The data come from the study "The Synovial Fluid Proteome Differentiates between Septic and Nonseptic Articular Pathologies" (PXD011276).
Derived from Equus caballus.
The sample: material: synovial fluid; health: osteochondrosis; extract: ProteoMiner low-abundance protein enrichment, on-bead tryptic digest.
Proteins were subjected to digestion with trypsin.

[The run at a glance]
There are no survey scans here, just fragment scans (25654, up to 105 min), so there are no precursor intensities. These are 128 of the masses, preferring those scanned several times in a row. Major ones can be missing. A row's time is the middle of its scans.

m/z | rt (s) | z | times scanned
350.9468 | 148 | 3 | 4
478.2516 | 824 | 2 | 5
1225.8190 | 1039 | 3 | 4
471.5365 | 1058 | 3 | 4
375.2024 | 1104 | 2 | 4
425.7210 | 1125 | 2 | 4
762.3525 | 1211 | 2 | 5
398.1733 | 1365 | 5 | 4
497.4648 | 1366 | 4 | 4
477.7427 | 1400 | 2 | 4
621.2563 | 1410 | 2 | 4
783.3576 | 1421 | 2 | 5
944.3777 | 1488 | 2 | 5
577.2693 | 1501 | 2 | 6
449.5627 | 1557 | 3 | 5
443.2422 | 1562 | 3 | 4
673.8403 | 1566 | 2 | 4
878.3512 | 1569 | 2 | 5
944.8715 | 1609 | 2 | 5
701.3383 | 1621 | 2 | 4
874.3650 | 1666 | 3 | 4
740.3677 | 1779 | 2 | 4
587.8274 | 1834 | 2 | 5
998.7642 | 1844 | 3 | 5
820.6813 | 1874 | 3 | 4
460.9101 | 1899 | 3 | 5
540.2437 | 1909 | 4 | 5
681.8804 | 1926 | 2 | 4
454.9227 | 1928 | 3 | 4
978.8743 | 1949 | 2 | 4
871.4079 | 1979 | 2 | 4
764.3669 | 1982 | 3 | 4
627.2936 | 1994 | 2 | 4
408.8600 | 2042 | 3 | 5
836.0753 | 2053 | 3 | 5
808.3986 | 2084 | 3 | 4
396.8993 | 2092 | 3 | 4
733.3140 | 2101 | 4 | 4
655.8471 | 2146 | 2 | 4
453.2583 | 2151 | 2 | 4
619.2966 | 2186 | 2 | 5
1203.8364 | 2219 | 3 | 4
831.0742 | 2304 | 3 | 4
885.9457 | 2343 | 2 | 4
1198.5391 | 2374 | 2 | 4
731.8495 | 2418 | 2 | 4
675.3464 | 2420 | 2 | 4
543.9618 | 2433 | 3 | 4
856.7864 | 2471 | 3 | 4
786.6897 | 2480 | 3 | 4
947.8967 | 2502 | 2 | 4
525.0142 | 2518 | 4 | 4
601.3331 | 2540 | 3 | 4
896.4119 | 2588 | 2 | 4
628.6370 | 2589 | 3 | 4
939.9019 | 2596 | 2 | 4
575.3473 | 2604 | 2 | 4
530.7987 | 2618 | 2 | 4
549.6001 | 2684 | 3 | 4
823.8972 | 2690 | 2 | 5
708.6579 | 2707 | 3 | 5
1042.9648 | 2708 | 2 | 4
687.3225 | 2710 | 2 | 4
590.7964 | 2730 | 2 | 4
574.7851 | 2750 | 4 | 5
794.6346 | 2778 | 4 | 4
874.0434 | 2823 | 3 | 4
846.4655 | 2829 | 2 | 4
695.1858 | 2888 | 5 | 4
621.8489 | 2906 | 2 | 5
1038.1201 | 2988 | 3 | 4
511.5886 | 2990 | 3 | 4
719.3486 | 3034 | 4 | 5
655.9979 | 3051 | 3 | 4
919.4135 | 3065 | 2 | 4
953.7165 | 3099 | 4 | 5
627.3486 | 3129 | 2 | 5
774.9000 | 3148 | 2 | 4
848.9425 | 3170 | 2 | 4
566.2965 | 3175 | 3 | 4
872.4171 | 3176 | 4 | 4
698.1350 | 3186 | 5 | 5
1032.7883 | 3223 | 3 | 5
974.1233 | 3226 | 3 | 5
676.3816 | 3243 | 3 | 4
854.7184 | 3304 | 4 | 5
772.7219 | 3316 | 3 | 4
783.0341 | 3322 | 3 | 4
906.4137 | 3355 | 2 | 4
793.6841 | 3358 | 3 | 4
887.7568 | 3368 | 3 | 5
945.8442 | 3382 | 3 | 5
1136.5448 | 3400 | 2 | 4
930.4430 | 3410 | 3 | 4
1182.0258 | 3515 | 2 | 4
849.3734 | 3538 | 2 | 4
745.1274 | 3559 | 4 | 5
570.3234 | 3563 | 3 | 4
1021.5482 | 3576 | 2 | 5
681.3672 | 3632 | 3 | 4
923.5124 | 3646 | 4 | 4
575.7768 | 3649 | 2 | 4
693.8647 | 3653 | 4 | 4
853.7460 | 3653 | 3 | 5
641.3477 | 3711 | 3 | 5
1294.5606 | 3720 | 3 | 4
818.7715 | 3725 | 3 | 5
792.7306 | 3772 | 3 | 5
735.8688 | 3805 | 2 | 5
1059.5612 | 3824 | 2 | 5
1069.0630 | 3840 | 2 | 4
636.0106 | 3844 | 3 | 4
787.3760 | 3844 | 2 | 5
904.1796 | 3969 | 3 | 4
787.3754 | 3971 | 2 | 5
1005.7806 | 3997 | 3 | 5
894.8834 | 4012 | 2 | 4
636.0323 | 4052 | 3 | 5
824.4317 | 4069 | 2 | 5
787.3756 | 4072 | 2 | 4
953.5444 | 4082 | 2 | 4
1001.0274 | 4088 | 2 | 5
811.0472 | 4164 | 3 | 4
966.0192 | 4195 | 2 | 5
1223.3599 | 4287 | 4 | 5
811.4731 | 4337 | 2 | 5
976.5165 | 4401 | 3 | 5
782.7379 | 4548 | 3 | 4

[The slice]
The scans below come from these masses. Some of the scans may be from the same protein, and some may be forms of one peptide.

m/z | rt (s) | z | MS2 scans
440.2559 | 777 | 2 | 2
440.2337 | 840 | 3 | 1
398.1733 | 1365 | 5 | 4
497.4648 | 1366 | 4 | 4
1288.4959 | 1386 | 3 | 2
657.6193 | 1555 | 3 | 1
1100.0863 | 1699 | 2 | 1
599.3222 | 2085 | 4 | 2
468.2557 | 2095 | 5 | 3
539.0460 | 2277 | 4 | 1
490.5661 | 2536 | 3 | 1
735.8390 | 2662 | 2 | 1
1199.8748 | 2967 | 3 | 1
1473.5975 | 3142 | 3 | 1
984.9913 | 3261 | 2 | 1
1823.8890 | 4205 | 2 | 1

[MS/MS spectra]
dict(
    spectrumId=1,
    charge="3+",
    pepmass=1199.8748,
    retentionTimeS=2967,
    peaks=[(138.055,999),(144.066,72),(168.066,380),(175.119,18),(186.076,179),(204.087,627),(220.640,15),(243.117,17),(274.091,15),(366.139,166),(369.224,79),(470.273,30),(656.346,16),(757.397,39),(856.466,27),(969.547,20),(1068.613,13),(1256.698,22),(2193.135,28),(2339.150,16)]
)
ID: no reliable match

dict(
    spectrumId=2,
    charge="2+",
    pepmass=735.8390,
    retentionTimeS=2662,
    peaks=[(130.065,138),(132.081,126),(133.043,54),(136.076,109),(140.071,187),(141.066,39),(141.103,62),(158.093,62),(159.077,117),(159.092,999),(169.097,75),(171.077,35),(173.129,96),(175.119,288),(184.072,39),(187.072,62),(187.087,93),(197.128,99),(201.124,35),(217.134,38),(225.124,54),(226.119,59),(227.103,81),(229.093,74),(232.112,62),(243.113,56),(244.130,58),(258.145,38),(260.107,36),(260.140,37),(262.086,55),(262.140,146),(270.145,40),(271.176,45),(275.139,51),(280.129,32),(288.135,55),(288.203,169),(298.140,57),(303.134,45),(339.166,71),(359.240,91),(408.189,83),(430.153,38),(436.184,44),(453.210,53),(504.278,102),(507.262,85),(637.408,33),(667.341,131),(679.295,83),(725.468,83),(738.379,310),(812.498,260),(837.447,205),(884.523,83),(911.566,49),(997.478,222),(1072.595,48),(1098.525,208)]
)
ID: GEWTC(cam)VAYSQ(deam)LR
Assignment confidence: firm, 98%
Protein: Fibronectin (FN1, Q28377)
Fragment ions:
- 159.092: immonium W
- 738.379: y_6
- 175.119: y_1
- 997.478: y_8
- 1098.525: y_9
- 837.447: y_7
- 288.203: y_2
- 667.341: y_5
- 159.077: a_2
- 136.076: immonium Y
- 504.278: y_4
- 232.112: internal C(cam)V-CO
- 187.072: b_2
- 158.093: y_1-NH3
- 288.135: internal WT
- 262.086: internal TC(cam)
- 133.043: immonium C(cam)
- 271.176: y_2-NH3
- 260.140: internal WT-CO
- 260.107: internal C(cam)V

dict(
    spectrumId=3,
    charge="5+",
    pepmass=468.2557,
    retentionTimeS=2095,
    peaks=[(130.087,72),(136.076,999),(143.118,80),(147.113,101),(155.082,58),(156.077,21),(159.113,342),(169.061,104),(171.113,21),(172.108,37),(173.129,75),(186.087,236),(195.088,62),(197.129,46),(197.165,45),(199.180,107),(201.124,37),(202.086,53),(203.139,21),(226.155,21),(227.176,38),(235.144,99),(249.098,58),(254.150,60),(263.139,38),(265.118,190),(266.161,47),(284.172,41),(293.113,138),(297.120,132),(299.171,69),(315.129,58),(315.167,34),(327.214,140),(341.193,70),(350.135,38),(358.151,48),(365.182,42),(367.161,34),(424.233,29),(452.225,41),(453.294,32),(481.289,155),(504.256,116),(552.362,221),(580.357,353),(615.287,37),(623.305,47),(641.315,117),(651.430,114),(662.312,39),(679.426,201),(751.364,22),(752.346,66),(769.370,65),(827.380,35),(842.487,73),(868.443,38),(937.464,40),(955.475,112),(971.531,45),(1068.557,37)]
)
ID: GLRPGVVYEGQLISVQHYGHK
Assignment confidence: firm, 99%
Protein: Fibronectin (FN1, Q28377)
Fragment ions:
- 136.076: immonium Y
- 580.357: b_6
- 186.087: internal GQ
- 552.362: a_6
- 679.426: b_7
- 265.118: internal YE-CO
- 481.289: b_5
- 327.214: b_3
- 293.113: internal YE
- 297.120: internal EGQ-H2O
- 641.315: y_5
- 504.256: y_4
- 651.430: a_7
- 955.475: y_8
- 199.180: internal LI-CO
- 147.113: y_1
- 235.144: internal VY-CO
- 143.118: a_2
- 173.129: internal IS-CO
- 842.487: b_8
- 130.087: y_1-NH3
- 341.193: y_3
- 299.171: internal GQL
- 752.346: y_6-NH3
- 769.370: y_6
- 195.088: internal GH
- 254.150: internal PGV
- 155.082: internal PG
- 315.129: internal EGQ
- 358.151: internal HYG
- 266.161: y_2-H2O
- 971.531: b_9
- 452.225: internal SVQH
- 284.172: y_2
- 937.464: y_8-H2O
- 868.443: y_7
- 263.139: internal VY
- 350.135: internal YEG
- 227.176: internal LI
- 201.124: internal IS
- 1068.557: y_9
- 315.167: internal SVQ
- 453.294: a_5
- 171.113: b_2

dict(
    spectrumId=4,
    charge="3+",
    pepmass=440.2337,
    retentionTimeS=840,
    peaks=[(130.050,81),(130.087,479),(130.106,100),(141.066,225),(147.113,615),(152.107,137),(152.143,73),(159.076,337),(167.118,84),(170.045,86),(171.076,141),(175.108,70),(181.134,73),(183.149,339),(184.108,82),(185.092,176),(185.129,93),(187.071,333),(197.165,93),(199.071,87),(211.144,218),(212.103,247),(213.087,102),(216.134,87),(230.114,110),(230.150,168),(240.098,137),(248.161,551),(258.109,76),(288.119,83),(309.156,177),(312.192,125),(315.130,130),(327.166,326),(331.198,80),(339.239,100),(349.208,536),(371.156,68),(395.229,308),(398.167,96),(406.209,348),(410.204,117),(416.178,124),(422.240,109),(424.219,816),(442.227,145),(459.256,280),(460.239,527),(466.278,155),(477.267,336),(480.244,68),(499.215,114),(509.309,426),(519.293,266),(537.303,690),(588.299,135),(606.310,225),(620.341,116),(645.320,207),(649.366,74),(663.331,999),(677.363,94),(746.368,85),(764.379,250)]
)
ID: ESKPLTGEQTTK
Assignment confidence: firm, 99%
Protein: Fibronectin (FN1, Q28377)
Fragment ions:
- 663.331: y_6
- 424.219: b_4-H2O
- 537.303: b_5-H2O
- 147.113: y_1
- 248.161: y_2
- 349.208: y_3
- 460.239: y_4-NH3
- 130.087: y_1-NH3
- 183.149: internal PL-CO
- 159.076: internal TG
- 477.267: y_4
- 187.071: internal GE
- 327.166: b_3-H2O
- 459.256: y_4-H2O
- 764.379: y_7
- 212.103: internal QT-H2O
- 606.310: y_5
- 141.066: internal TG-H2O
- 211.144: internal PL
- 645.320: y_6-H2O
- 230.150: y_2-H2O
- 442.227: b_4
- 240.098: internal EQ-H2O
- 588.299: y_5-H2O
- 315.130: internal GEQ
- 312.192: internal PLT
- 416.178: internal TGEQ
- 230.114: internal QT
- 339.239: internal KPL
- 216.134: internal SK
- 199.071: b_2-H2O
- 746.368: y_7-H2O
- 288.119: internal TGE
- 331.198: y_3-H2O
- 258.109: internal EQ
- 175.108: y_3++

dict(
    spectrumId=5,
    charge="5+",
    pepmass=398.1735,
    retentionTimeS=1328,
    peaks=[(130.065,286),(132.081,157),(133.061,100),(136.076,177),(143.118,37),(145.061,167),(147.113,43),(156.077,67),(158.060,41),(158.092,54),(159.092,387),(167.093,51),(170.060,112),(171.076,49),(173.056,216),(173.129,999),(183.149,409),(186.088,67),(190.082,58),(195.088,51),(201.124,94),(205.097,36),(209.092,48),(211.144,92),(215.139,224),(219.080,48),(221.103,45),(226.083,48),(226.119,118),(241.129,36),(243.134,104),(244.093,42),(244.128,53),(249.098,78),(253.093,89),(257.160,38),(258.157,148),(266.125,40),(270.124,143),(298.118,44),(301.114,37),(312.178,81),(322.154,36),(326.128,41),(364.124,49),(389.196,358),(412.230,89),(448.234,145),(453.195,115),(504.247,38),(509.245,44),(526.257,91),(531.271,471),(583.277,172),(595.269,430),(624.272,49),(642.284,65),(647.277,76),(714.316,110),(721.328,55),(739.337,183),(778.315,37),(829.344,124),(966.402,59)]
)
ID: VGDQWDKQHDMGHMM(ox)R
Assignment confidence: fair, 70%
Could also be: VGDQWDKQHDMGHM(ox)MR (speculative, 20%)
Protein: Fibronectin (FN1, Q28377)
Fragment ions (first sequence):
- 159.092: immonium W
- 389.196: y_3-CH4SO
- 583.277: y_5-CH4SO
- 258.157: y_2-CH4SO
- 829.344: y_7-CH4SO
- 453.195: y_3
- 714.316: y_6-CH4SO
- 526.257: y_4-CH4SO
- 647.277: y_5
- 966.402: y_8-CH4SO
- 158.092: y_1-NH3
- 244.128: a_3
- 778.315: y_6
- 322.154: y_2

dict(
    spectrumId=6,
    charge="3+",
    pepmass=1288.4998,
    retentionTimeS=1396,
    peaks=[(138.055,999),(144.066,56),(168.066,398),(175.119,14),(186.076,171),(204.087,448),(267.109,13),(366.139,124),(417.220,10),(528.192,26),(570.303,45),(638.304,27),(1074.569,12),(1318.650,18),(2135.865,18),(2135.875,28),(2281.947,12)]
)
ID: HEEGHMLN(HexNAc4Hex6Fuc1)C(cam)TC(cam)FGQGR
Assignment confidence: good, 90%
Protein: Fibronectin (FN1, Q28377)
Fragment ions:
- 138.055: HexNAc fragment oxonium
- 204.087: HexNAc oxonium
- 168.066: HexNAc-2H2O oxonium
- 186.076: HexNAc-H2O oxonium
- 366.139: HexHexNAc oxonium
- 144.066: HexNAc fragment oxonium
- 528.192: Hex2HexNAc oxonium
- 2135.865: Y1
- 175.119: y_1
- 267.109: b_2
- 2281.947: Y1+Fuc
- 417.220: y_4

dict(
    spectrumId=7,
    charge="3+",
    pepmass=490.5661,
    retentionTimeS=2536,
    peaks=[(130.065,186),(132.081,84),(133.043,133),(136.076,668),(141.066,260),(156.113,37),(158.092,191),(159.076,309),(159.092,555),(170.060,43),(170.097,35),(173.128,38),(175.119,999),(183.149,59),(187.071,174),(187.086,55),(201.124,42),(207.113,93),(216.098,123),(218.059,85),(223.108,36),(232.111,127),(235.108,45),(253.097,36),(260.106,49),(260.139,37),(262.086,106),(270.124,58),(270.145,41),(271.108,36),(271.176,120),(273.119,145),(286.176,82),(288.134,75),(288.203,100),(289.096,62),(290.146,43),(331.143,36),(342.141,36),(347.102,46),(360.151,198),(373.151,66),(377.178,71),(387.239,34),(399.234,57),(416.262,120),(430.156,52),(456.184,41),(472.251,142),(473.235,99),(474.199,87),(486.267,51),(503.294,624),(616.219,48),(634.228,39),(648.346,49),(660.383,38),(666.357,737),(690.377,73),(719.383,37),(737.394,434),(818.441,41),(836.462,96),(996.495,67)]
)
Against scan 2, the neutral mass is about 0.99 Da lighter. Shared peaks include scan 2's b_2, y_1 and y_2. Moved by the same mass: scan 2's y_4 to 503.294, y_5 to 666.357, y_6 to 737.394, y_7 to 836.462, y_8 to 996.495.
ID: GEWTC(cam)VAYSQLR
Assignment confidence: firm, 99%
Protein: Fibronectin (FN1, Q28377)
Fragment ions:
- 175.119: y_1
- 666.357: y_5
- 136.076: immonium Y
- 503.294: y_4
- 159.092: immonium W
- 737.394: y_6
- 159.076: a_2
- 158.092: y_1-NH3
- 187.071: b_2
- 133.043: immonium C(cam)
- 232.111: internal C(cam)V-CO
- 216.098: internal SQ
- 416.262: y_3
- 271.176: y_2-NH3
- 262.086: internal TC(cam)
- 288.203: y_2
- 836.462: y_7
- 207.113: internal AY-CO
- 474.199: b_4
- 288.134: internal WT
- 996.495: y_8
- 373.151: b_3
- 270.124: internal WT-H2O
- 399.234: y_3-NH3
- 486.267: y_4-NH3
- 648.346: y_5-H2O
- 260.106: internal C(cam)V
- 616.219: b_5-H2O
- 235.108: internal AY
- 456.184: b_4-H2O
- 634.228: b_5
- 260.139: internal WT-CO
- 719.383: y_6-H2O
- 331.143: internal C(cam)VA

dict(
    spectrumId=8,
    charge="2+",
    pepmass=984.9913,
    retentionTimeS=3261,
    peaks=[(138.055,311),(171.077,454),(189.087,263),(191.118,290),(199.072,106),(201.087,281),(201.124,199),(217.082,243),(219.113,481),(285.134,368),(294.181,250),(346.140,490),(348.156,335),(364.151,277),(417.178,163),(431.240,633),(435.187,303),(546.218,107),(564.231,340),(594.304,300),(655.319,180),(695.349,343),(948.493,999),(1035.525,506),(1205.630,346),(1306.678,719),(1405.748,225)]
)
ID: N(deam)TFAEVTGLSPGVTYHFK
Assignment confidence: firm, 98%
Protein: Fibronectin (FN1, Q28377)
Fragment ions:
- 948.493: y_8
- 1306.678: y_12
- 431.240: y_3
- 1035.525: y_9
- 346.140: b_3-H2O
- 219.113: internal FA
- 285.134: internal HF
- 1205.630: y_11
- 695.349: y_5
- 564.231: b_5
- 348.156: internal FAE
- 435.187: b_4
- 594.304: y_4
- 191.118: internal FA-CO
- 201.087: internal AE
- 364.151: b_3
- 189.087: a_2
- 294.181: y_2
- 217.082: b_2
- 1405.748: y_13
- 201.124: internal VT
- 655.319: internal PGVTYH
- 417.178: b_4-H2O
- 546.218: b_5-H2O
- 199.072: b_2-H2O

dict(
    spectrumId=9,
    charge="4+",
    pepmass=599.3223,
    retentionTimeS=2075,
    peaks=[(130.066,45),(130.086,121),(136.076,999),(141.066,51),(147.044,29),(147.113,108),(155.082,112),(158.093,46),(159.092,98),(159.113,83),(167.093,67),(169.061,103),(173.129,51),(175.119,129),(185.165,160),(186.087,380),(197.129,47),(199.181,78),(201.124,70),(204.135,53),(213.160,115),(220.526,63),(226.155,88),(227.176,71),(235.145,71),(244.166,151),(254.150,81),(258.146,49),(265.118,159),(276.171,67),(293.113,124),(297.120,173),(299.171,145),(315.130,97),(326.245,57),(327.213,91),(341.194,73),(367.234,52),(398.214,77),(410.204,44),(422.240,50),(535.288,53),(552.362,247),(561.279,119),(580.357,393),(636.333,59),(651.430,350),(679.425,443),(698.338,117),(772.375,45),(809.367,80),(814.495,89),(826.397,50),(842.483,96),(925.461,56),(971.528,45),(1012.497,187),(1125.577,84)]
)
Against scan 3, this peptide measures about 57.02 Da heavier. Recurring here: scan 3's b_3, b_6, b_7, b_8, b_9 and y_1. Moved by the same mass: scan 3's y_2 to 341.194, y_3 to 398.214, y_4 to 561.279, y_5 to 698.338, y_6 to 826.397.
ID: GLRPGVVYEGQLISVQHYGH(cam)K
Assignment confidence: fair, 75%
Could also be: anything else (speculative, 25%)
Protein: Fibronectin (FN1, Q28377), if the peptide is right
Fragment ions:
- 136.076: immonium Y
- 679.425: b_7
- 580.357: b_6
- 186.087: internal GQ
- 651.430: a_7
- 552.362: a_6
- 1012.497: y_8
- 297.120: internal EGQ-H2O
- 265.118: internal YE-CO
- 299.171: internal GQL
- 293.113: internal YE
- 130.086: y_1-NH3
- 561.279: y_4
- 698.338: y_5
- 155.082: internal PG
- 147.113: y_1
- 315.130: internal EGQ
- 842.483: b_8
- 327.213: b_3
- 814.495: a_8
- 1125.577: y_9
- 254.150: internal PGV
- 809.367: y_6-NH3
- 199.181: internal LI-CO
- 398.214: y_3
- 341.194: y_2
- 227.176: internal LI
- 201.124: internal IS
- 925.461: y_7
- 173.129: internal IS-CO
- 826.397: y_6
- 158.093: internal GQ-CO
- 971.528: b_9

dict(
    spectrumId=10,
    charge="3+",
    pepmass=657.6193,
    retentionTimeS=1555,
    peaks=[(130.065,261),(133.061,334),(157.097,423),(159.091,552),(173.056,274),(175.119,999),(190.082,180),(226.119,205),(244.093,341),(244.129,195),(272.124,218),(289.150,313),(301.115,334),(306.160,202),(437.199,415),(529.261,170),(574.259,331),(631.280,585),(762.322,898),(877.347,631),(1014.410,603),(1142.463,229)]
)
ID: VGDQWDKQHDMGHMMR
Assignment confidence: firm, 99%
Protein: Fibronectin (FN1, Q28377)
Fragment ions:
- 175.119: y_1
- 762.322: y_6
- 877.347: y_7
- 1014.410: y_8
- 631.280: y_5
- 159.091: immonium W
- 157.097: b_2
- 437.199: y_3
- 244.093: internal DQ
- 301.115: internal GDQ
- 574.259: y_4
- 173.056: internal GD
- 1142.463: y_9
- 272.124: b_3
- 306.160: y_2
- 244.129: a_3

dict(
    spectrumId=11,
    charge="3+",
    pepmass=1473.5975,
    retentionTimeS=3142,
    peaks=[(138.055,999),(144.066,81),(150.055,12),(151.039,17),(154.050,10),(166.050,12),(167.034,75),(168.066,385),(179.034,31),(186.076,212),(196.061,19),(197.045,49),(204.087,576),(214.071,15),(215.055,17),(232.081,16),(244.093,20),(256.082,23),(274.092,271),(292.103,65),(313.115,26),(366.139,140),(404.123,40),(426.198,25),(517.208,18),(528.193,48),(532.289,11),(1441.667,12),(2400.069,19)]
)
ID: not identified

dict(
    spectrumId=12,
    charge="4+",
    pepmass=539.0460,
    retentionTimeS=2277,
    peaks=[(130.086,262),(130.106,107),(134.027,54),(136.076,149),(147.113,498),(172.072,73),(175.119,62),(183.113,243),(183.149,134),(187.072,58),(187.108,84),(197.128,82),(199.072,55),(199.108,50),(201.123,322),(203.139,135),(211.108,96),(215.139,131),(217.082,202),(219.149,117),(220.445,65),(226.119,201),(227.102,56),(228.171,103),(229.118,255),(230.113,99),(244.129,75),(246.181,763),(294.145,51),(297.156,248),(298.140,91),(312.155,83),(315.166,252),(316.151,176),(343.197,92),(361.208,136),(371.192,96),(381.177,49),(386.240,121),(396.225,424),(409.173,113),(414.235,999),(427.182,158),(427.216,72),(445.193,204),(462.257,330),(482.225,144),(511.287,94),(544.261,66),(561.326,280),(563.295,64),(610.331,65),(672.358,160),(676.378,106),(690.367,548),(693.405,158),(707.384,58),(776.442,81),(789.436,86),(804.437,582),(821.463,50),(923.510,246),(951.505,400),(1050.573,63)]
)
ID: ADKVPPPRDLQFVEVTDVK
Assignment confidence: firm, 99%
Protein: Fibronectin (FN1, Q28377)
Fragment ions:
- 414.235: b_4
- 246.181: y_2
- 690.367: y_6
- 147.113: y_1
- 396.225: b_4-H2O
- 462.257: y_4
- 201.123: internal VT
- 561.326: y_5
- 130.086: y_1-NH3
- 229.118: internal DL
- 315.166: b_3
- 297.156: b_3-H2O
- 183.113: internal VT-H2O
- 445.193: internal EVTD
- 217.082: internal TD
- 316.151: internal VTD
- 672.358: y_6-H2O
- 361.208: y_3
- 386.240: a_4
- 676.378: internal PPPRDL
- 228.171: y_2-H2O
- 511.287: b_5
- 343.197: y_3-H2O
- 298.140: b_3-NH3
- 789.436: y_7
- 197.128: internal VP
- 244.129: internal DK
- 610.331: internal PRDLQ
- 563.295: internal PPPRD
- 187.072: b_2
- 707.384: internal PPRDLQ
- 199.072: internal TD-H2O
- 199.108: b_4-NH3++

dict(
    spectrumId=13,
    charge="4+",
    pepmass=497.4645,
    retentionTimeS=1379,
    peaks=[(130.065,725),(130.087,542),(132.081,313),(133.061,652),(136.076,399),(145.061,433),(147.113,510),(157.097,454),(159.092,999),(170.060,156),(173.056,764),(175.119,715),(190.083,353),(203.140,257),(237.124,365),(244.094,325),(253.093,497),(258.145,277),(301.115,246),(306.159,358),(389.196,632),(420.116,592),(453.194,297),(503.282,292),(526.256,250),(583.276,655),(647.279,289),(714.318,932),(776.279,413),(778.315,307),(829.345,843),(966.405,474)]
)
Compared with scan 10, this peptide measures about 15.99 Da heavier. The peaks in common include scan 10's b_2, y_1 and y_2. Moved by the same mass: scan 10's y_3 to 453.194, y_5 to 647.279, y_6 to 778.315.
ID: VGDQWDKQHDMGHM(ox)MR
Assignment confidence: fair, 65%
Could also be: VGDQWDKQHDMGHMM(ox)R (speculative, 20%)
Protein: Fibronectin (FN1, Q28377)
Fragment ions (first sequence):
- 159.092: immonium W
- 714.318: y_6-CH4SO
- 829.345: y_7-CH4SO
- 175.119: y_1
- 583.276: y_5-CH4SO
- 389.196: y_3-CH4SO
- 966.405: y_8-CH4SO
- 157.097: b_2
- 306.159: y_2
- 778.315: y_6
- 453.194: y_3
- 647.279: y_5
- 526.256: y_4-CH4SO
- 301.115: internal GDQ

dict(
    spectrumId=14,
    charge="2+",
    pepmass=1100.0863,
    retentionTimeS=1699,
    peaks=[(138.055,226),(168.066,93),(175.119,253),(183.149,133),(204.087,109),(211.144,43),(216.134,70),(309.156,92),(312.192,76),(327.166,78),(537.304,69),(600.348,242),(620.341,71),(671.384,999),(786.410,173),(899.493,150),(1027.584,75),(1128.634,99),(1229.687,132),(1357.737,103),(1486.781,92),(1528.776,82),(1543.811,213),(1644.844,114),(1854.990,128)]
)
Against scan 4, this peptide measures about 880.48 Da heavier. Shifted by that mass: that scan's y_1 to 1027.584 (y_9 here), y_2 to 1128.634 (y_10 here), y_3 to 1229.687 (y_11 here), y_4 to 1357.737 (y_12 here), y_5 to 1486.781 (y_13 here).
ID: ESKPLTGEQTTKLDAPTNLR
Assignment confidence: firm, 99%
Protein: Fibronectin (FN1, Q28377)
Fragment ions:
- 671.384: y_6
- 175.119: y_1
- 600.348: y_5
- 1543.811: y_14
- 786.410: y_7
- 899.493: y_8
- 183.149: internal PL-CO
- 1229.687: y_11
- 1854.990: y_17
- 1644.844: y_15
- 1357.737: y_12
- 1128.634: y_10
- 1486.781: y_13
- 1528.776: b_14
- 327.166: b_3-H2O
- 312.192: internal PLT
- 1027.584: y_9
- 216.134: internal SK
- 537.304: b_5-H2O
- 211.144: internal PL

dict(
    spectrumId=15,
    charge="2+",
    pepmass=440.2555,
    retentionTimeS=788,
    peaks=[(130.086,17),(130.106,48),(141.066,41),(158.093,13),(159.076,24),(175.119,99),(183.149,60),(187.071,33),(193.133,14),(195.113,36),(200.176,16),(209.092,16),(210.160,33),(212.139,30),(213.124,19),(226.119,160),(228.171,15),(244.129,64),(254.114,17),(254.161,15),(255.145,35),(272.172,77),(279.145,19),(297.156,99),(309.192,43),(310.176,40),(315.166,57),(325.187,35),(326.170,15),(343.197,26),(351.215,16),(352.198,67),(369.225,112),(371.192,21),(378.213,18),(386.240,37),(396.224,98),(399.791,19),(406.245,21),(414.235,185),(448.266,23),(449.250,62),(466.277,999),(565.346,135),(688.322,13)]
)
Relative to scan 12, the neutral mass is about 1273.66 Da lighter. Shared peaks include that scan's b_2, b_3 and b_4.
ID: ADKVPPPR
Assignment confidence: firm, 99%
Protein: Fibronectin (FN1, Q28377)
Fragment ions:
- 466.277: y_4
- 414.235: b_4
- 565.346: y_5
- 369.225: y_3
- 297.156: b_3-H2O
- 175.119: y_1
- 396.224: b_4-H2O
- 272.172: y_2
- 352.198: y_3-NH3
- 244.129: internal DK
- 449.250: y_4-NH3
- 315.166: b_3
- 386.240: a_4
- 195.113: internal PP
- 255.145: y_2-NH3
- 187.071: b_2
- 343.197: internal DKV
- 159.076: a_2
- 448.266: y_4-H2O
- 200.176: internal KV-CO
- 351.215: y_3-H2O
- 254.161: y_2-H2O
- 228.171: internal KV
- 158.093: y_1-NH3

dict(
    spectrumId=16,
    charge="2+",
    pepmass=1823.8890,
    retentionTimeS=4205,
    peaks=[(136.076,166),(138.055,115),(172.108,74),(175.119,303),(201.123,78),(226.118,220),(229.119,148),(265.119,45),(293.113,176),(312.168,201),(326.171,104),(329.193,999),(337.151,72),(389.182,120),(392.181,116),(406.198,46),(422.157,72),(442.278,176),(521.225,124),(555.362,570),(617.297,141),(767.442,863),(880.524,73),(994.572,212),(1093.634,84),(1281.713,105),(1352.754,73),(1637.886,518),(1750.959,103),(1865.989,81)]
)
ID: VEYELSEEGDEPQYLDLPSTATSVNIPDLLPGR
Assignment confidence: firm, 99%
Protein: Fibronectin (FN1, Q28377)
Fragment ions:
- 329.193: y_3
- 767.442: y_7
- 555.362: y_5
- 1637.886: y_16
- 175.119: y_1
- 226.118: internal PQ
- 994.572: y_9
- 312.168: y_3-NH3
- 293.113: internal EY
- 442.278: y_4
- 136.076: immonium Y
- 229.119: b_2
- 617.297: internal PQYLD
- 521.225: b_4
- 389.182: internal PQY
- 392.181: b_3
- 1281.713: y_12
- 326.171: internal DLP
- 1750.959: y_17
- 1093.634: y_10
- 1865.989: y_18
- 201.123: a_2
- 1352.754: y_13
- 880.524: y_8
- 422.157: internal EYE
- 406.198: internal YEL
- 265.119: internal EY-CO

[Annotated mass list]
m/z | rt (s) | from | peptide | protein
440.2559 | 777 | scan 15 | ADKVPPPR | FN1
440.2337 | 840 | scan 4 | ESKPLTGEQTTK | FN1
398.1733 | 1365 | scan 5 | VGDQWDKQHDMGHMM(ox)R (site uncertain) | FN1
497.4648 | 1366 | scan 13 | VGDQWDKQHDMGHM(ox)MR (site uncertain) | FN1
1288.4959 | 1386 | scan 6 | HEEGHMLN(HexNAc4Hex6Fuc1)C(cam)TC(cam)FGQGR | FN1
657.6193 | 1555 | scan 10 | VGDQWDKQHDMGHMMR | FN1
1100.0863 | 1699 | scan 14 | ESKPLTGEQTTKLDAPTNLR | FN1
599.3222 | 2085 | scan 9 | GLRPGVVYEGQLISVQHYGH(cam)K (uncertain) | FN1, if the peptide is right
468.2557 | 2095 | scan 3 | GLRPGVVYEGQLISVQHYGHK | FN1
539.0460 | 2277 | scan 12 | ADKVPPPRDLQFVEVTDVK | FN1
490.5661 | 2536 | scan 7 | GEWTC(cam)VAYSQLR | FN1
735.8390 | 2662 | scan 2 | GEWTC(cam)VAYSQ(deam)LR | FN1
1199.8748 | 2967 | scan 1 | unknown | -
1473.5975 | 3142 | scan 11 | unknown | -
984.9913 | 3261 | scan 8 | N(deam)TFAEVTGLSPGVTYHFK | FN1
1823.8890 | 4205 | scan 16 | VEYELSEEGDEPQYLDLPSTATSVNIPDLLPGR | FN1

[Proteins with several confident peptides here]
- Scans 2, 3, 4, 5, 6, 7, 8, 10, 12, 13, 14, 15 and 16: 10 peptides of Fibronectin (FN1, Q28377). These scans cover residues 480-495, 504-515, 535-550, 670-690, 752-784, 904-922, 959-976 and 985-1004 of its 2477 residues. Scan 9 may belong here too.